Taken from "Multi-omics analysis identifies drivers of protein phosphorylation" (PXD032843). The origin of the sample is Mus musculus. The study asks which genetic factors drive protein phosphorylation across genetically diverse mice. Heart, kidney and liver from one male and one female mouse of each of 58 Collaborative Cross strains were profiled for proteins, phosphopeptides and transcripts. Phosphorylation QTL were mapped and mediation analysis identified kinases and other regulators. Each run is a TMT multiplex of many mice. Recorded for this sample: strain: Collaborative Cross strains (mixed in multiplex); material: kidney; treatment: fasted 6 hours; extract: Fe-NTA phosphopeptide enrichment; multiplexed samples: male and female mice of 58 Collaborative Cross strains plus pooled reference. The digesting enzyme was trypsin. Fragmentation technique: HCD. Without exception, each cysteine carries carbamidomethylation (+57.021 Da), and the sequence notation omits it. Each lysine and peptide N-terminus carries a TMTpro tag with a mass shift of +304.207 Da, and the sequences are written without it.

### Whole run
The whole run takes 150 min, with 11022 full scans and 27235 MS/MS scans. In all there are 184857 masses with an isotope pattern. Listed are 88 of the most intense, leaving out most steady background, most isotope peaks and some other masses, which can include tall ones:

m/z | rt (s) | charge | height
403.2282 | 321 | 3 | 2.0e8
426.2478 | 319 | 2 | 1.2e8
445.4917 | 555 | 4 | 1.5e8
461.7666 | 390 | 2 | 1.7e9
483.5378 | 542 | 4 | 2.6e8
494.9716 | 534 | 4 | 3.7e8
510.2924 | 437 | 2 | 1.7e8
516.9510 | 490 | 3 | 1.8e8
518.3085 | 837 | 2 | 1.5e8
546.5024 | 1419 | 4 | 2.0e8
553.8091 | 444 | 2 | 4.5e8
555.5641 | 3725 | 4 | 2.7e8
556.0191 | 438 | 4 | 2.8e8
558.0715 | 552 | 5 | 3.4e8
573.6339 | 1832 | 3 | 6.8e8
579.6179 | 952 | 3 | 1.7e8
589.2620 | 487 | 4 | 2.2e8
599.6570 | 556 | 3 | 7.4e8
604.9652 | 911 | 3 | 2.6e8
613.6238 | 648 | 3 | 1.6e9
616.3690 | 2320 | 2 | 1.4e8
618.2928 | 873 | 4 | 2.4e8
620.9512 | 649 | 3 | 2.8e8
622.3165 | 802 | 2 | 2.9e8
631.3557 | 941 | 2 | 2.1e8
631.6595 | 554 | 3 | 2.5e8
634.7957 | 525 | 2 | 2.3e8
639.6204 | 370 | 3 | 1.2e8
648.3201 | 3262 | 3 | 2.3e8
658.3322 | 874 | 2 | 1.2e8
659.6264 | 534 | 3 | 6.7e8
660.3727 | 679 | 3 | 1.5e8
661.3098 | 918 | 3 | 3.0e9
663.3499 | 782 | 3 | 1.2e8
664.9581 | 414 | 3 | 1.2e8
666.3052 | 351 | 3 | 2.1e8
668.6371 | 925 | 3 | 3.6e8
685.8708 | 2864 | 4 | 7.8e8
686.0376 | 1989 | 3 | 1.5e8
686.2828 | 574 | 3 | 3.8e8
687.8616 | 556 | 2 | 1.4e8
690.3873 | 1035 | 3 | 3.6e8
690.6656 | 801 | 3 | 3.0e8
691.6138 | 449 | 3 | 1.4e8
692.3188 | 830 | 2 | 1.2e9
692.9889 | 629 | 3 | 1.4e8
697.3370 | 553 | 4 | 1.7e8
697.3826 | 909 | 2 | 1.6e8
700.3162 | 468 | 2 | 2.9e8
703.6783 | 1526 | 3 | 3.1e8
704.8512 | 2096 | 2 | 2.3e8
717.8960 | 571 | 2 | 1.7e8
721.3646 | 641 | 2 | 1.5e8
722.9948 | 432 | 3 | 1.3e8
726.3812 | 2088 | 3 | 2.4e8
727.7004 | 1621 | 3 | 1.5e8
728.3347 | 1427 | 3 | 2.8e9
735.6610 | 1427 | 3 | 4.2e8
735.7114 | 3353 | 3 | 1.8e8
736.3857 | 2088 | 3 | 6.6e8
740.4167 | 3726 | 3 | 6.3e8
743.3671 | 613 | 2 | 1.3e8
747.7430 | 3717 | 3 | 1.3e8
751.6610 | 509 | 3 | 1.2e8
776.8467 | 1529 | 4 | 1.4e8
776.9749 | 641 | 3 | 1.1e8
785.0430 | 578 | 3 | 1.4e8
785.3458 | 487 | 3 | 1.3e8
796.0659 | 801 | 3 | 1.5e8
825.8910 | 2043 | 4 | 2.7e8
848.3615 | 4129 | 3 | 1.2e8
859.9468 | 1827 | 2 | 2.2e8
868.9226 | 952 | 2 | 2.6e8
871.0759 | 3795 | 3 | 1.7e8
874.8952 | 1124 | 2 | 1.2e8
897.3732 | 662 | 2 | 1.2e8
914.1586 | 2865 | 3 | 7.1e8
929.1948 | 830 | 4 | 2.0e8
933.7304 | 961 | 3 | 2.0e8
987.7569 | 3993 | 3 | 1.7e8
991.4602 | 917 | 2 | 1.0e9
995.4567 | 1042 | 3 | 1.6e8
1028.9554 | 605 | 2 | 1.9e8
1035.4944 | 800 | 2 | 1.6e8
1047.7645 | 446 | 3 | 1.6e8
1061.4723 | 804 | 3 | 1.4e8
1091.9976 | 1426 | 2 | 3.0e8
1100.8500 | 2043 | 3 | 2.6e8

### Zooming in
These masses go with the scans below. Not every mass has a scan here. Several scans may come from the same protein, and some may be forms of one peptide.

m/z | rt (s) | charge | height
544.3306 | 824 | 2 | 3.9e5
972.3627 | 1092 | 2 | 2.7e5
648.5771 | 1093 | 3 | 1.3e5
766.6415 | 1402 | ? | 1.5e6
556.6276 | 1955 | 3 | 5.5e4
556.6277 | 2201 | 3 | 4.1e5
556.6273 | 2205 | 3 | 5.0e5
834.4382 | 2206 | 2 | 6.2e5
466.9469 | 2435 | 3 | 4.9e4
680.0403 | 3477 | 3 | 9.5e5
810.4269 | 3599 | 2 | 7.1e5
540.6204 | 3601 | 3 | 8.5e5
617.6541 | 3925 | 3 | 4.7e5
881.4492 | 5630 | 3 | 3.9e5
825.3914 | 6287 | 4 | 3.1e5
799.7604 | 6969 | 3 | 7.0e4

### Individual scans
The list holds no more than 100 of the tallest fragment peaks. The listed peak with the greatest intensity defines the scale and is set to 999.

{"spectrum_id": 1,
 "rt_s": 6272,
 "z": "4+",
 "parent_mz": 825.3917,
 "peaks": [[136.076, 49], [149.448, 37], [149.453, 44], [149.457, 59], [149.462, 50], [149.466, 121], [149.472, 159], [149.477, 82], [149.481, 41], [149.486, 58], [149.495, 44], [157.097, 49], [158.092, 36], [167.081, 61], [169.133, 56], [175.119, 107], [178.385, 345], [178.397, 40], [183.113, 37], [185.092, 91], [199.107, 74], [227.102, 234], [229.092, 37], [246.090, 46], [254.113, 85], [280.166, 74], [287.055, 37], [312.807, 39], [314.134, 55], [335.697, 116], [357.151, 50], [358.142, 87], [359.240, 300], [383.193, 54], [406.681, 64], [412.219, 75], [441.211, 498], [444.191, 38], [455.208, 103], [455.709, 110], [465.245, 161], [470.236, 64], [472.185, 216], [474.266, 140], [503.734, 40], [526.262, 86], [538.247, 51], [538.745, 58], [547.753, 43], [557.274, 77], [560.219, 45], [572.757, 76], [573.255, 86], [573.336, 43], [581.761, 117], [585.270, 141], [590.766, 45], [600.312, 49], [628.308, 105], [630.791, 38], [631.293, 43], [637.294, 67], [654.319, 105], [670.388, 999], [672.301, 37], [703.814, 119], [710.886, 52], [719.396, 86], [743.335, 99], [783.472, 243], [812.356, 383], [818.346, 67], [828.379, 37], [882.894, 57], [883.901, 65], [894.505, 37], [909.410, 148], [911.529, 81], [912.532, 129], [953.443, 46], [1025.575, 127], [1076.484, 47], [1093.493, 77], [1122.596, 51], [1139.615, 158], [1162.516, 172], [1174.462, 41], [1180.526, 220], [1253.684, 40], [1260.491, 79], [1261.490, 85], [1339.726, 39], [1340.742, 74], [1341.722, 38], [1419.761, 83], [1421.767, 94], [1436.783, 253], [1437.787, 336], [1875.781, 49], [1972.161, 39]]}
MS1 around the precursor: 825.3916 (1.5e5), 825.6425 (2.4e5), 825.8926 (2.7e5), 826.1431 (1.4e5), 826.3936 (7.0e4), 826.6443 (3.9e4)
Ion assignments: {"y1 +R": 175.119, "y3 +AI": 359.240, "y4 +D": 474.266, "y5 +V": 573.336, "y6 +P": 670.388, "y6^2": 335.697, "y7 +L": 783.472, "y8 +Q": 911.529, "y9 +N": 1025.575, "y10 +N": 1139.615, "y12 +SL": 1339.726, "y13 +P": 1436.783, "b1 +C": 465.245, "b2 +Y": 628.308, "b3 +D": 743.335, "y1-17": 158.092, "y8-17": 894.505, "y10-17": 1122.596, "y13-17": 1419.761, "b4-98": 812.356, "b5-98": 909.410, "b7-98": 1093.493, "b8-98": 1180.526, "b8-18": 1260.491, "a2": 600.312, "internal PS-28": 157.097, "internal PS-18": 167.081, "internal PS": 185.092, "internal PE-28": 199.107, "internal PE": 227.102, "internal NN": 229.092, "internal MN": 246.090, "internal SPE": 314.134, "internal NNQ": 357.151, "internal PEM": 358.142, "internal PVDA": 383.193, "internal NIPS": 412.219, "internal LNNQ": 470.236, "internal PEMN": 472.185, "internal PSLNN": 526.262, "internal PEMNI": 585.270, "internal PSLNNQ": 654.319, "imm. Y": 136.076, "b8-18 13C": 1261.490, "y13 13C": 1437.787}
Match: CYDS[Phospho]PPSSPEMNIPSLNNQLPVDAIR 0.99

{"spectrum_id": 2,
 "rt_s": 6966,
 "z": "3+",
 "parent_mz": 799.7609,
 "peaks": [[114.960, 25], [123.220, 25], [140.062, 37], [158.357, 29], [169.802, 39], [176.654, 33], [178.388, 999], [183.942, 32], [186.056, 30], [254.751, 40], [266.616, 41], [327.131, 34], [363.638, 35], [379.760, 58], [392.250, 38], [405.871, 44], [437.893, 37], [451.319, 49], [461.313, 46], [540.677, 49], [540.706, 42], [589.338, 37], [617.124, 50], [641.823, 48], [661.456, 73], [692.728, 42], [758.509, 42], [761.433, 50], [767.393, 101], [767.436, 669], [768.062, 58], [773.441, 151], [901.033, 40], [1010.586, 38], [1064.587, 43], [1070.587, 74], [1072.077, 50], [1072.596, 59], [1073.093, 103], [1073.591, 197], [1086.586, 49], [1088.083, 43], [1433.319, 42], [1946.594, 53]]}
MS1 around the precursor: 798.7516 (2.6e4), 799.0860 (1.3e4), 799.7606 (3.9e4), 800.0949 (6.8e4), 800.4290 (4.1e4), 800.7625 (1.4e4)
Ion assignments: none
Match: no confident match

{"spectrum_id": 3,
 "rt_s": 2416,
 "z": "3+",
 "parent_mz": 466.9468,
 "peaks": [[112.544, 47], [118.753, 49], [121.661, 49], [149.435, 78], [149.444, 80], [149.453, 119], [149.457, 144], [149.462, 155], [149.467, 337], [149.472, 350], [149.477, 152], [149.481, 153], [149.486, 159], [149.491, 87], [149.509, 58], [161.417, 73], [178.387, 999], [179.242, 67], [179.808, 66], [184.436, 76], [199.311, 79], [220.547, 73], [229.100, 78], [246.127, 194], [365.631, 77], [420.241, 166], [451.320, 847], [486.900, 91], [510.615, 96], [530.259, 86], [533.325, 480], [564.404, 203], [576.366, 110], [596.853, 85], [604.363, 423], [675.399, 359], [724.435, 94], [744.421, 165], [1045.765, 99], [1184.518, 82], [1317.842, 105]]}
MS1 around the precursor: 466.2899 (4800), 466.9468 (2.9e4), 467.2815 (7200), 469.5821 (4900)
Ion assignments: {"y1 +K": 451.320, "y2 +I": 564.404, "y3 +C": 724.435, "b1 +D": 420.241, "b2 +L": 533.325, "b3 +A": 604.363, "b4 +A": 675.399, "a3": 576.366}
Match: DLAACIK 0.95

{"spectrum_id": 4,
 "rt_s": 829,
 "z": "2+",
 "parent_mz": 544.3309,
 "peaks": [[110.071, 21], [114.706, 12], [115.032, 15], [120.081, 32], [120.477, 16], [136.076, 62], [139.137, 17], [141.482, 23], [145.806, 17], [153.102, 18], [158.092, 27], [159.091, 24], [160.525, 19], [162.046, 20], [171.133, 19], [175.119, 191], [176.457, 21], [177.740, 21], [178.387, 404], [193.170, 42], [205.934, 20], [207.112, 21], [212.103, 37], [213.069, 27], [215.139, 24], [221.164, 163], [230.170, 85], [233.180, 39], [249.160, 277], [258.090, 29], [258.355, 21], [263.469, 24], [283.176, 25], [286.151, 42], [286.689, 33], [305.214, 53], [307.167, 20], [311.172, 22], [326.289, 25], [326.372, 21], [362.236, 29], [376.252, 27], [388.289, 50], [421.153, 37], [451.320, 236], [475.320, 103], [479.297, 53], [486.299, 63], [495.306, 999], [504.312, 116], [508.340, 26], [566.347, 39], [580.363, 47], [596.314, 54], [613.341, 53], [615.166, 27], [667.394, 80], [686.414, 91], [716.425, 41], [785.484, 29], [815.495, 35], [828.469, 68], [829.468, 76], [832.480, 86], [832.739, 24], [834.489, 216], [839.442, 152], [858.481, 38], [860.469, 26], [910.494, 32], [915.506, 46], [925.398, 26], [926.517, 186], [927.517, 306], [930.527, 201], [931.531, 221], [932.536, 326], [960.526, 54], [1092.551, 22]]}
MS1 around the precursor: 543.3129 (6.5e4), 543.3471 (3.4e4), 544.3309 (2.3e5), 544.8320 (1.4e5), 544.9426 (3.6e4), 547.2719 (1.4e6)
Ion assignments: {"y1 +R": 175.119, "y5": 613.341, "b1 +G": 362.236, "b2 +L": 475.320, "b4 +PN": 686.414, "b5 +V": 785.484, "y1-17": 158.092, "y2-17": 286.151, "y5-17": 596.314, "whole tag": 305.214}
Match: GLPNVQR 0.90

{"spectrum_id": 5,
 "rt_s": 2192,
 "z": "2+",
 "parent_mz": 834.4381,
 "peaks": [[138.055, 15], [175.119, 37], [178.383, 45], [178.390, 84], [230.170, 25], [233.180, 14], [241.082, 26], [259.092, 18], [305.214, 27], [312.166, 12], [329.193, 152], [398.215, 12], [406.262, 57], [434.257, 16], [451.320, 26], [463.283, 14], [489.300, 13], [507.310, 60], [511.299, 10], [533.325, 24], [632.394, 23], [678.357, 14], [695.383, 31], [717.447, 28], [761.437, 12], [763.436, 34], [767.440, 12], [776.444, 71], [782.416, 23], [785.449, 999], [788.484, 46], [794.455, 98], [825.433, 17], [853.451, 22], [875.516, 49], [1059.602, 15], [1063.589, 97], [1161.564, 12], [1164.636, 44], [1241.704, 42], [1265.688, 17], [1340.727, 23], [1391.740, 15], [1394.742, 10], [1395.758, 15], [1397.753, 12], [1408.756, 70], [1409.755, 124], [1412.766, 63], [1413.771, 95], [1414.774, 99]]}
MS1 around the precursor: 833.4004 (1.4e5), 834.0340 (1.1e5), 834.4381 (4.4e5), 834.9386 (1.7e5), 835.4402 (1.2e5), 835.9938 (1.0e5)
Ion assignments: {"y1 +R": 175.119, "y3 +PG": 329.193, "y11": 1161.564, "b1 +T": 406.262, "b2 +T": 507.310, "b4 +PL": 717.447, "b5 +A": 788.484, "b6 +S": 875.516, "b8 +PS": 1059.602, "y3-17": 312.166, "y4-98": 398.215, "y5-98": 511.299, "y7-98": 695.383, "y8-98": 782.416, "y9-98": 853.451, "y11-98": 1063.589, "y12-98": 1164.636, "b2-18": 489.300, "b10-98": 1241.704, "precursor-98^2": 785.449, "precursor-18^2": 825.433, "whole tag": 305.214}
Match: TTPLASPSLS[Phospho]PGR 0.99

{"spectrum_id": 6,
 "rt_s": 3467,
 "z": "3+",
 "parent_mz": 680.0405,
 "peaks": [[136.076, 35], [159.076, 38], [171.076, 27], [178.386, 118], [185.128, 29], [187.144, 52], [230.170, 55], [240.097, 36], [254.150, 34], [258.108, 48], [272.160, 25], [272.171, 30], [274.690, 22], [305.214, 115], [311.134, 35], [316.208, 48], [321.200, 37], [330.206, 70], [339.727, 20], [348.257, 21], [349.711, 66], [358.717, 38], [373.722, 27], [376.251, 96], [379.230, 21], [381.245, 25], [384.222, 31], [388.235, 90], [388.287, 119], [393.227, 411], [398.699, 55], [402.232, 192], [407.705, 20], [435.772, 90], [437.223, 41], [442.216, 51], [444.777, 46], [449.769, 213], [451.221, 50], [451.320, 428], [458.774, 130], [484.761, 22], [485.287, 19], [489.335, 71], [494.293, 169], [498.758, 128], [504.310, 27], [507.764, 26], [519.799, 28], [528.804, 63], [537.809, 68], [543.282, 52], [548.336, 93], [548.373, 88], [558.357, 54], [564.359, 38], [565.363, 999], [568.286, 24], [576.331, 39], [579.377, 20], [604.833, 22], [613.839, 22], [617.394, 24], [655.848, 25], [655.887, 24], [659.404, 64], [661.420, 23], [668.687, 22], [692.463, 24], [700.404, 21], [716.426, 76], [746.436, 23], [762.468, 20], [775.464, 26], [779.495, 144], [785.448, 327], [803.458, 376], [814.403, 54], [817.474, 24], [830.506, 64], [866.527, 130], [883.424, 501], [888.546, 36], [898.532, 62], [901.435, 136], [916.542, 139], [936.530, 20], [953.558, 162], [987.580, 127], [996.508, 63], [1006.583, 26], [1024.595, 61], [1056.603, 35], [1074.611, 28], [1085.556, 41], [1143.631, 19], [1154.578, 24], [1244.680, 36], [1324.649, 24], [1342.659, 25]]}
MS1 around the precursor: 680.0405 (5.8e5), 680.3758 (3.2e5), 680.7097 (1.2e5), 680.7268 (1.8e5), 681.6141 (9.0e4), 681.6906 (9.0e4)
Ion assignments: {"y1 +K": 451.320, "y2 +N": 565.363, "y3^2 +I": 339.727, "y4 +T": 779.495, "y5 +S": 866.527, "y6 +S": 953.558, "y7 +A": 1024.595, "b1 +A": 376.251, "b2 +I": 489.335, "b5 +S[Phospho]TG": 814.403, "b6 +S": 901.435, "b8 +LA": 1085.556, "y2-17": 548.336, "y3-17": 661.420, "y4-17": 762.468, "y4-18^2": 381.245, "y6-17": 936.530, "y7-18": 1006.583, "b3-98": 558.357, "b4-98": 659.404, "b5-98": 716.426, "b6-98": 803.458, "b6-18": 883.424, "b7-98": 916.542, "b7-18": 996.508, "b8-98": 987.580, "b9-98": 1074.611, "b9-18": 1154.578, "b11-18": 1342.659, "a1": 348.257, "internal TG": 159.076, "internal LA": 185.128, "internal SLA-18": 254.150, "internal SLA": 272.160, "whole tag": 305.214}
Match: AIS[Phospho]TGSLASSTINK 0.90 or AIST[Phospho]GSLASSTINK 0.05
Too few site-determining ions to place the modification firmly.

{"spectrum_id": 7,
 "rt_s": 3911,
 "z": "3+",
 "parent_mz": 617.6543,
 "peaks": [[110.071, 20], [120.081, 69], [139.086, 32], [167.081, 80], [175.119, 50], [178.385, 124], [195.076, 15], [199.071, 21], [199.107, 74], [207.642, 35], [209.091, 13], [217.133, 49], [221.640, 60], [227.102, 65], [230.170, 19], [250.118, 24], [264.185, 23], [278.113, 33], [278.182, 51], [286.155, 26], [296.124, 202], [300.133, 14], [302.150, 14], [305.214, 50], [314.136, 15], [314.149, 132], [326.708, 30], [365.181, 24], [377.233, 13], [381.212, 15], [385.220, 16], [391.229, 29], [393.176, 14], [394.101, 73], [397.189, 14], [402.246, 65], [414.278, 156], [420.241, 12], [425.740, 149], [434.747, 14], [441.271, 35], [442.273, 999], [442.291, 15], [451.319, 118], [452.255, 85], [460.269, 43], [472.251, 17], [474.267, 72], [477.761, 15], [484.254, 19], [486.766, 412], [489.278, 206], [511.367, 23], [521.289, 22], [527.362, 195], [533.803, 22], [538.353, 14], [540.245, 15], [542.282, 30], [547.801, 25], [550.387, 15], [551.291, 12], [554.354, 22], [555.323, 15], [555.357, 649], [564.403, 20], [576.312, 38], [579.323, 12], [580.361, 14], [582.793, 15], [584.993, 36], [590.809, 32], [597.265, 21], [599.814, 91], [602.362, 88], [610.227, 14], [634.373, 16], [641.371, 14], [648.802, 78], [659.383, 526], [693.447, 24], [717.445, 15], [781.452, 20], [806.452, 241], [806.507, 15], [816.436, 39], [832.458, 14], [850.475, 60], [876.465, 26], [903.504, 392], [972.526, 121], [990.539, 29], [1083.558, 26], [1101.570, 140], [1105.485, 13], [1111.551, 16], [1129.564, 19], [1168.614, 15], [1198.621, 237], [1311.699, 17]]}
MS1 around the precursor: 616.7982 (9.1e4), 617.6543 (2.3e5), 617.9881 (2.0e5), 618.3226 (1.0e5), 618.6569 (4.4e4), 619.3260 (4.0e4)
Ion assignments: {"y1 +R": 175.119, "y4 +GGL": 402.246, "y5 +S": 489.278, "y6 +L": 602.362, "y7 +G": 659.383, "y8 +F": 806.452, "y9 +P": 903.504, "y9^2": 452.255, "y12^2 +PES[Phospho]": 648.802, "b1 +H": 442.273, "b1^2": 221.640, "b2 +I": 555.357, "b2^2": 278.182, "b3^2 +P": 326.708, "b4 +E": 781.452, "b4^2": 391.229, "y4-17": 385.220, "y5-17": 472.251, "y7-18": 641.371, "y10-98": 972.526, "y10-98^2": 486.766, "y11-98": 1101.570, "y11-98^2": 551.291, "y12-98": 1198.621, "y12-98^2": 599.814, "y13-98": 1311.699, "b5-98": 850.475, "b5-98^2": 425.740, "b6-98^2": 474.267, "b7-98^2": 547.801, "b8-98^2": 576.312, "a1": 414.278, "a2": 527.362, "precursor-98^3": 584.993, "internal PE-28": 199.107, "internal PE-18": 209.091, "internal PE": 227.102, "internal PFG": 302.150, "internal PES[Phospho]": 394.101, "imm. H": 110.071, "imm. F": 120.081, "whole tag": 305.214}
Match: HIPES[Phospho]PFGLSGGLR 0.99

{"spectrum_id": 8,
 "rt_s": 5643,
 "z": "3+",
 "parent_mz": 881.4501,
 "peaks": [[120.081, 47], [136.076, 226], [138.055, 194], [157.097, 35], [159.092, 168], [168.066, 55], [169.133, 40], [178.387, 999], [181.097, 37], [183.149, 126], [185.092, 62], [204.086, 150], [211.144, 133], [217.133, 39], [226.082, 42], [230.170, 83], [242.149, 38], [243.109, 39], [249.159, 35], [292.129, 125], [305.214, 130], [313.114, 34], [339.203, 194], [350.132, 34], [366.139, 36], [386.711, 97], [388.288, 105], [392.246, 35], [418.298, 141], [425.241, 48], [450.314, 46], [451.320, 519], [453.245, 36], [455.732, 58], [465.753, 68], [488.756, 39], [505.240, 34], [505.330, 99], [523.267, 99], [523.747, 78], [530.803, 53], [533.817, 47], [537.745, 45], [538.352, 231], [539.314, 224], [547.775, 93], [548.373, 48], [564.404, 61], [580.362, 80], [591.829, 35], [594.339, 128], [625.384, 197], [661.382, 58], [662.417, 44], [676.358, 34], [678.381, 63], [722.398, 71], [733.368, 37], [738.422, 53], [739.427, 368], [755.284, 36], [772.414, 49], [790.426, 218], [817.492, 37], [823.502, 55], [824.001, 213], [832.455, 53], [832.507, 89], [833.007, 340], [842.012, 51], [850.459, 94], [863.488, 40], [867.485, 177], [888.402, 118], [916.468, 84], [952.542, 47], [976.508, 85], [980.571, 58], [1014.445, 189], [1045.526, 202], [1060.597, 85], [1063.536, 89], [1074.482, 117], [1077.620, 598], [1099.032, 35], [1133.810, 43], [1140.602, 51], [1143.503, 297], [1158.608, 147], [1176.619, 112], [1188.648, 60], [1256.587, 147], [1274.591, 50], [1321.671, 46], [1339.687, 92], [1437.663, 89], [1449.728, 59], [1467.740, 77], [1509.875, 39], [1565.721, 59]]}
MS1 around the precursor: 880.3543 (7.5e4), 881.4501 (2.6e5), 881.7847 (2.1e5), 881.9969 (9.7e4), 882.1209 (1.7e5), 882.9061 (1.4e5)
Ion assignments: {"y1 +K": 451.320, "y2 +S": 538.352, "y3 +S": 625.384, "y4 +N": 739.427, "y5 +Q": 867.485, "y6 +L": 980.571, "y7 +P": 1077.620, "y7^2": 539.314, "b1 +L": 418.298, "b2 +S": 505.330, "b5 +SS[Phospho]E": 888.402, "b6 +W": 1074.482, "b8 +SL": 1274.591, "b9 +Y": 1437.663, "b10 +Q": 1565.721, "y4-17": 722.398, "y5-17": 850.459, "y5-18^2": 425.241, "y7-17": 1060.597, "y7-17^2": 530.803, "y8-17": 1188.648, "y8-18^2": 594.339, "y9-17^2": 676.358, "b4-98": 661.382, "b5-98": 790.426, "b6-98": 976.508, "b7-98": 1063.536, "b7-18": 1143.503, "b8-98": 1176.619, "b8-18": 1256.587, "b9-98": 1339.687, "b10-98": 1467.740, "precursor^2": 1321.671, "internal PL-28": 183.149, "internal PL": 211.144, "internal LQ": 242.149, "internal QN": 243.109, "internal YQ": 292.129, "internal QPL": 339.203, "internal PLQN": 453.245, "imm. Y": 136.076, "imm. W": 159.092, "whole tag": 305.214}
Match: LSSS[Phospho]EWSLYQPLQNSSK 0.50 or LSS[Phospho]SEWSLYQPLQNSSK 0.45
Too few site-determining ions to place the modification firmly.

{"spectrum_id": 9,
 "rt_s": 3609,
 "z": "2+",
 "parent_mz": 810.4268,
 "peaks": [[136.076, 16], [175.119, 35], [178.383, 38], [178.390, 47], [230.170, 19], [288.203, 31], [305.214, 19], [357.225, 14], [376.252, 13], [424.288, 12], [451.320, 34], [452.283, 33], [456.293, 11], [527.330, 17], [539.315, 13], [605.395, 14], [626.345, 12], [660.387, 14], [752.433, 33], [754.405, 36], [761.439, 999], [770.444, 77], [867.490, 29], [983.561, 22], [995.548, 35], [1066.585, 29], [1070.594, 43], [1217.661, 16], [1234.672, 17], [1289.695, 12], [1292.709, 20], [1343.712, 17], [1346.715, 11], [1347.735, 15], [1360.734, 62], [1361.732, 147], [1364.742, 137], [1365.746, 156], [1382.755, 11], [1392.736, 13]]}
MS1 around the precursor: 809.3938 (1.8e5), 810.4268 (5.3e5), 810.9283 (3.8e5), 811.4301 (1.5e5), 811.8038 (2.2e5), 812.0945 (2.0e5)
Ion assignments: {"y1 +R": 175.119, "y2 +L": 288.203, "b1 +F": 452.283, "b2 +S": 539.315, "b3 +S": 626.345, "b4 +Q": 754.405, "b5 +L": 867.490, "b6 +Q": 995.548, "b7 +A": 1066.585, "y3-98": 357.225, "y4-98": 456.293, "y5-98": 527.330, "y9-98": 983.561, "y10-98": 1070.594, "b9-98": 1234.672, "a1": 424.288, "precursor-98^2": 761.439, "whole tag": 305.214}
Match: FSSQLQAVS[Phospho]LR 0.99

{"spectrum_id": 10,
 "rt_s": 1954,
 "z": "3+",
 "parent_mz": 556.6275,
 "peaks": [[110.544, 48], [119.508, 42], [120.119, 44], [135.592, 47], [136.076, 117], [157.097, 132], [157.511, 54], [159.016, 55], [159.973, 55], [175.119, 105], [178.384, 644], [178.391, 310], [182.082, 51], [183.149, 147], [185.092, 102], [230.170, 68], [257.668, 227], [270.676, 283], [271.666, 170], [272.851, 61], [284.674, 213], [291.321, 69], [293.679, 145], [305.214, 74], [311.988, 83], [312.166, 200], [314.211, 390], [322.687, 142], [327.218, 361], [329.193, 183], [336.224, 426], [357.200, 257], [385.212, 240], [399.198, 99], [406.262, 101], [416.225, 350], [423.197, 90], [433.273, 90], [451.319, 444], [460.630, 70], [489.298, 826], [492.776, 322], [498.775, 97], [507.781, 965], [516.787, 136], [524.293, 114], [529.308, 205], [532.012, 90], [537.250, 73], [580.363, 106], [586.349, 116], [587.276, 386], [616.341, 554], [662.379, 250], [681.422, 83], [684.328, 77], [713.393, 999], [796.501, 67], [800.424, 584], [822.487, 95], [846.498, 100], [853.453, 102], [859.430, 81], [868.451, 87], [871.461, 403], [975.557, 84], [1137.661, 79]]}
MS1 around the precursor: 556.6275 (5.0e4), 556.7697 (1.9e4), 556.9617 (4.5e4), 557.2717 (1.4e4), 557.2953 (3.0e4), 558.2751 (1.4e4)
The same neutral mass as scan 5, at another charge, but 4 min earlier. A modification may sit on another residue here, which would move the fragments between the two sites. Recurring here: scan 5's b1, y1 and y3.
Ion assignments: {"y1 +R": 175.119, "y3 +PG": 329.193, "y4 +S": 416.225, "y5 +L": 529.308, "y6 +S": 616.341, "y7 +P": 713.393, "y7^2": 357.200, "y8 +S": 800.424, "y9 +A": 871.461, "y10^2 +L": 492.776, "b1 +T": 406.262, "b2 +T[Phospho]": 587.276, "b3 +P": 684.328, "b5 +LA": 868.451, "y3-17": 312.166, "y4-17": 399.198, "y9-18": 853.453, "b2-98": 489.298, "b3-98": 586.349, "internal SP-28": 157.097, "internal SP": 185.092, "internal SPSL": 385.212, "whole tag": 305.214}
Match: TT[Phospho]PLASPSLSPGR 0.98

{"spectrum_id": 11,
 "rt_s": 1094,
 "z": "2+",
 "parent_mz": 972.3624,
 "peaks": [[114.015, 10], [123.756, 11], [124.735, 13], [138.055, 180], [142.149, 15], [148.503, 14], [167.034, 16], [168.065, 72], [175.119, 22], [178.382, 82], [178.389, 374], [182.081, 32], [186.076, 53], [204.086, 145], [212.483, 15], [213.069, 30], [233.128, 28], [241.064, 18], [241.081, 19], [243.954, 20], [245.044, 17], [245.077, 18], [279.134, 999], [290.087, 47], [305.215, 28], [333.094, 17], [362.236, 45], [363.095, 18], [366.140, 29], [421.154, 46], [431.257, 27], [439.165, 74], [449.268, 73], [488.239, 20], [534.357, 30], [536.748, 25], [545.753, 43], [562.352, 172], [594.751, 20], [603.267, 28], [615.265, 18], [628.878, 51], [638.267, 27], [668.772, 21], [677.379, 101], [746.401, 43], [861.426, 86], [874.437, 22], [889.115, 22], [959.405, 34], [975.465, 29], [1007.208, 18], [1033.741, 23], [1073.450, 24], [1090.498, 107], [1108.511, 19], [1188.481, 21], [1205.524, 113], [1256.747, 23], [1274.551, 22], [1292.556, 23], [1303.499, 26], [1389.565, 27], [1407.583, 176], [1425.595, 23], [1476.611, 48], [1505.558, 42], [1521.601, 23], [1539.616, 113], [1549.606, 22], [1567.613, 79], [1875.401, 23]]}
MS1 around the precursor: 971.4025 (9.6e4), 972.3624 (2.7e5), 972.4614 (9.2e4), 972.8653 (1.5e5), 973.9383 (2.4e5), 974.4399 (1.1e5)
Ion assignments: {"y1 +Y": 182.081, "y2 +P": 279.134, "y3 +C": 439.165, "b1 +G": 362.236, "b2 +S": 449.268, "b3 +L": 562.352, "b4 +D": 677.379, "b6 +S[Phospho]D": 959.405, "b7 +N": 1073.450, "b8 +D": 1188.481, "b9 +D": 1303.499, "b11 +SD": 1505.558, "y3-18": 421.154, "b2-18": 431.257, "b5-98": 746.401, "b6-98": 861.426, "b7-98": 975.465, "b8-98": 1090.498, "b9-98": 1205.524, "b10-98": 1292.556, "b11-98": 1407.583, "b12-98": 1567.613, "a3": 534.357, "internal SDC": 363.095, "whole tag": 305.215}
Match: GSLDS[Phospho]DNDDSDCPY 0.99

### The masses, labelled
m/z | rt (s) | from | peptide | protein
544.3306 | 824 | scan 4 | GLPNVQR | Idh1
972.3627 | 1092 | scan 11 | GSLDS[Phospho]DNDDSDCPY | Slc4a4
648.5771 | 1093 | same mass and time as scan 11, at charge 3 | GSLDS[Phospho]DNDDSDCPY | Slc4a4
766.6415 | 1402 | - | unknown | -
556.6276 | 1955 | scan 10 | TT[Phospho]PLASPSLSPGR | Ahctf1
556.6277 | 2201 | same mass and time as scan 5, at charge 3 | TTPLASPSLS[Phospho]PGR | Ahctf1
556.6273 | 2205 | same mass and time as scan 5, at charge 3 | TTPLASPSLS[Phospho]PGR | Ahctf1
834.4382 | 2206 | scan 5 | TTPLASPSLS[Phospho]PGR | Ahctf1
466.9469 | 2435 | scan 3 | DLAACIK | Idh1
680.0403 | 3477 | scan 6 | AIS[Phospho]TGSLASSTINK (site uncertain) | Ptpn13
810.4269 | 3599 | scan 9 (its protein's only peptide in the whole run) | FSSQLQAVS[Phospho]LR | Tbxa2r (rests on one peptide)
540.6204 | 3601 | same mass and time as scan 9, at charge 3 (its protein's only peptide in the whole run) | FSSQLQAVS[Phospho]LR | Tbxa2r (rests on one peptide)
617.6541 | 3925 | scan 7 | HIPES[Phospho]PFGLSGGLR | Ptpn13
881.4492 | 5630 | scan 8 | LSSS[Phospho]EWSLYQPLQNSSK (site uncertain) | Ptpn13
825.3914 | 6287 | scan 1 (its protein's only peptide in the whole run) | CYDS[Phospho]PPSSPEMNIPSLNNQLPVDAIR | Pals2 (rests on one peptide)
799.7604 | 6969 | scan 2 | unknown | -

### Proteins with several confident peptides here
- Scans 3 and 4: 2 peptides of Isocitrate dehydrogenase [NADP] cytoplasmic (Idh1, O88844). These scans cover residues 375-388 of its 414 residues.
- Scans 6, 7 and 8: 3 peptides of Tyrosine-protein phosphatase non-receptor type 13 (Ptpn13, Q64512). These scans cover residues 899-912, 928-944 and 1217-1230 of its 2453 residues.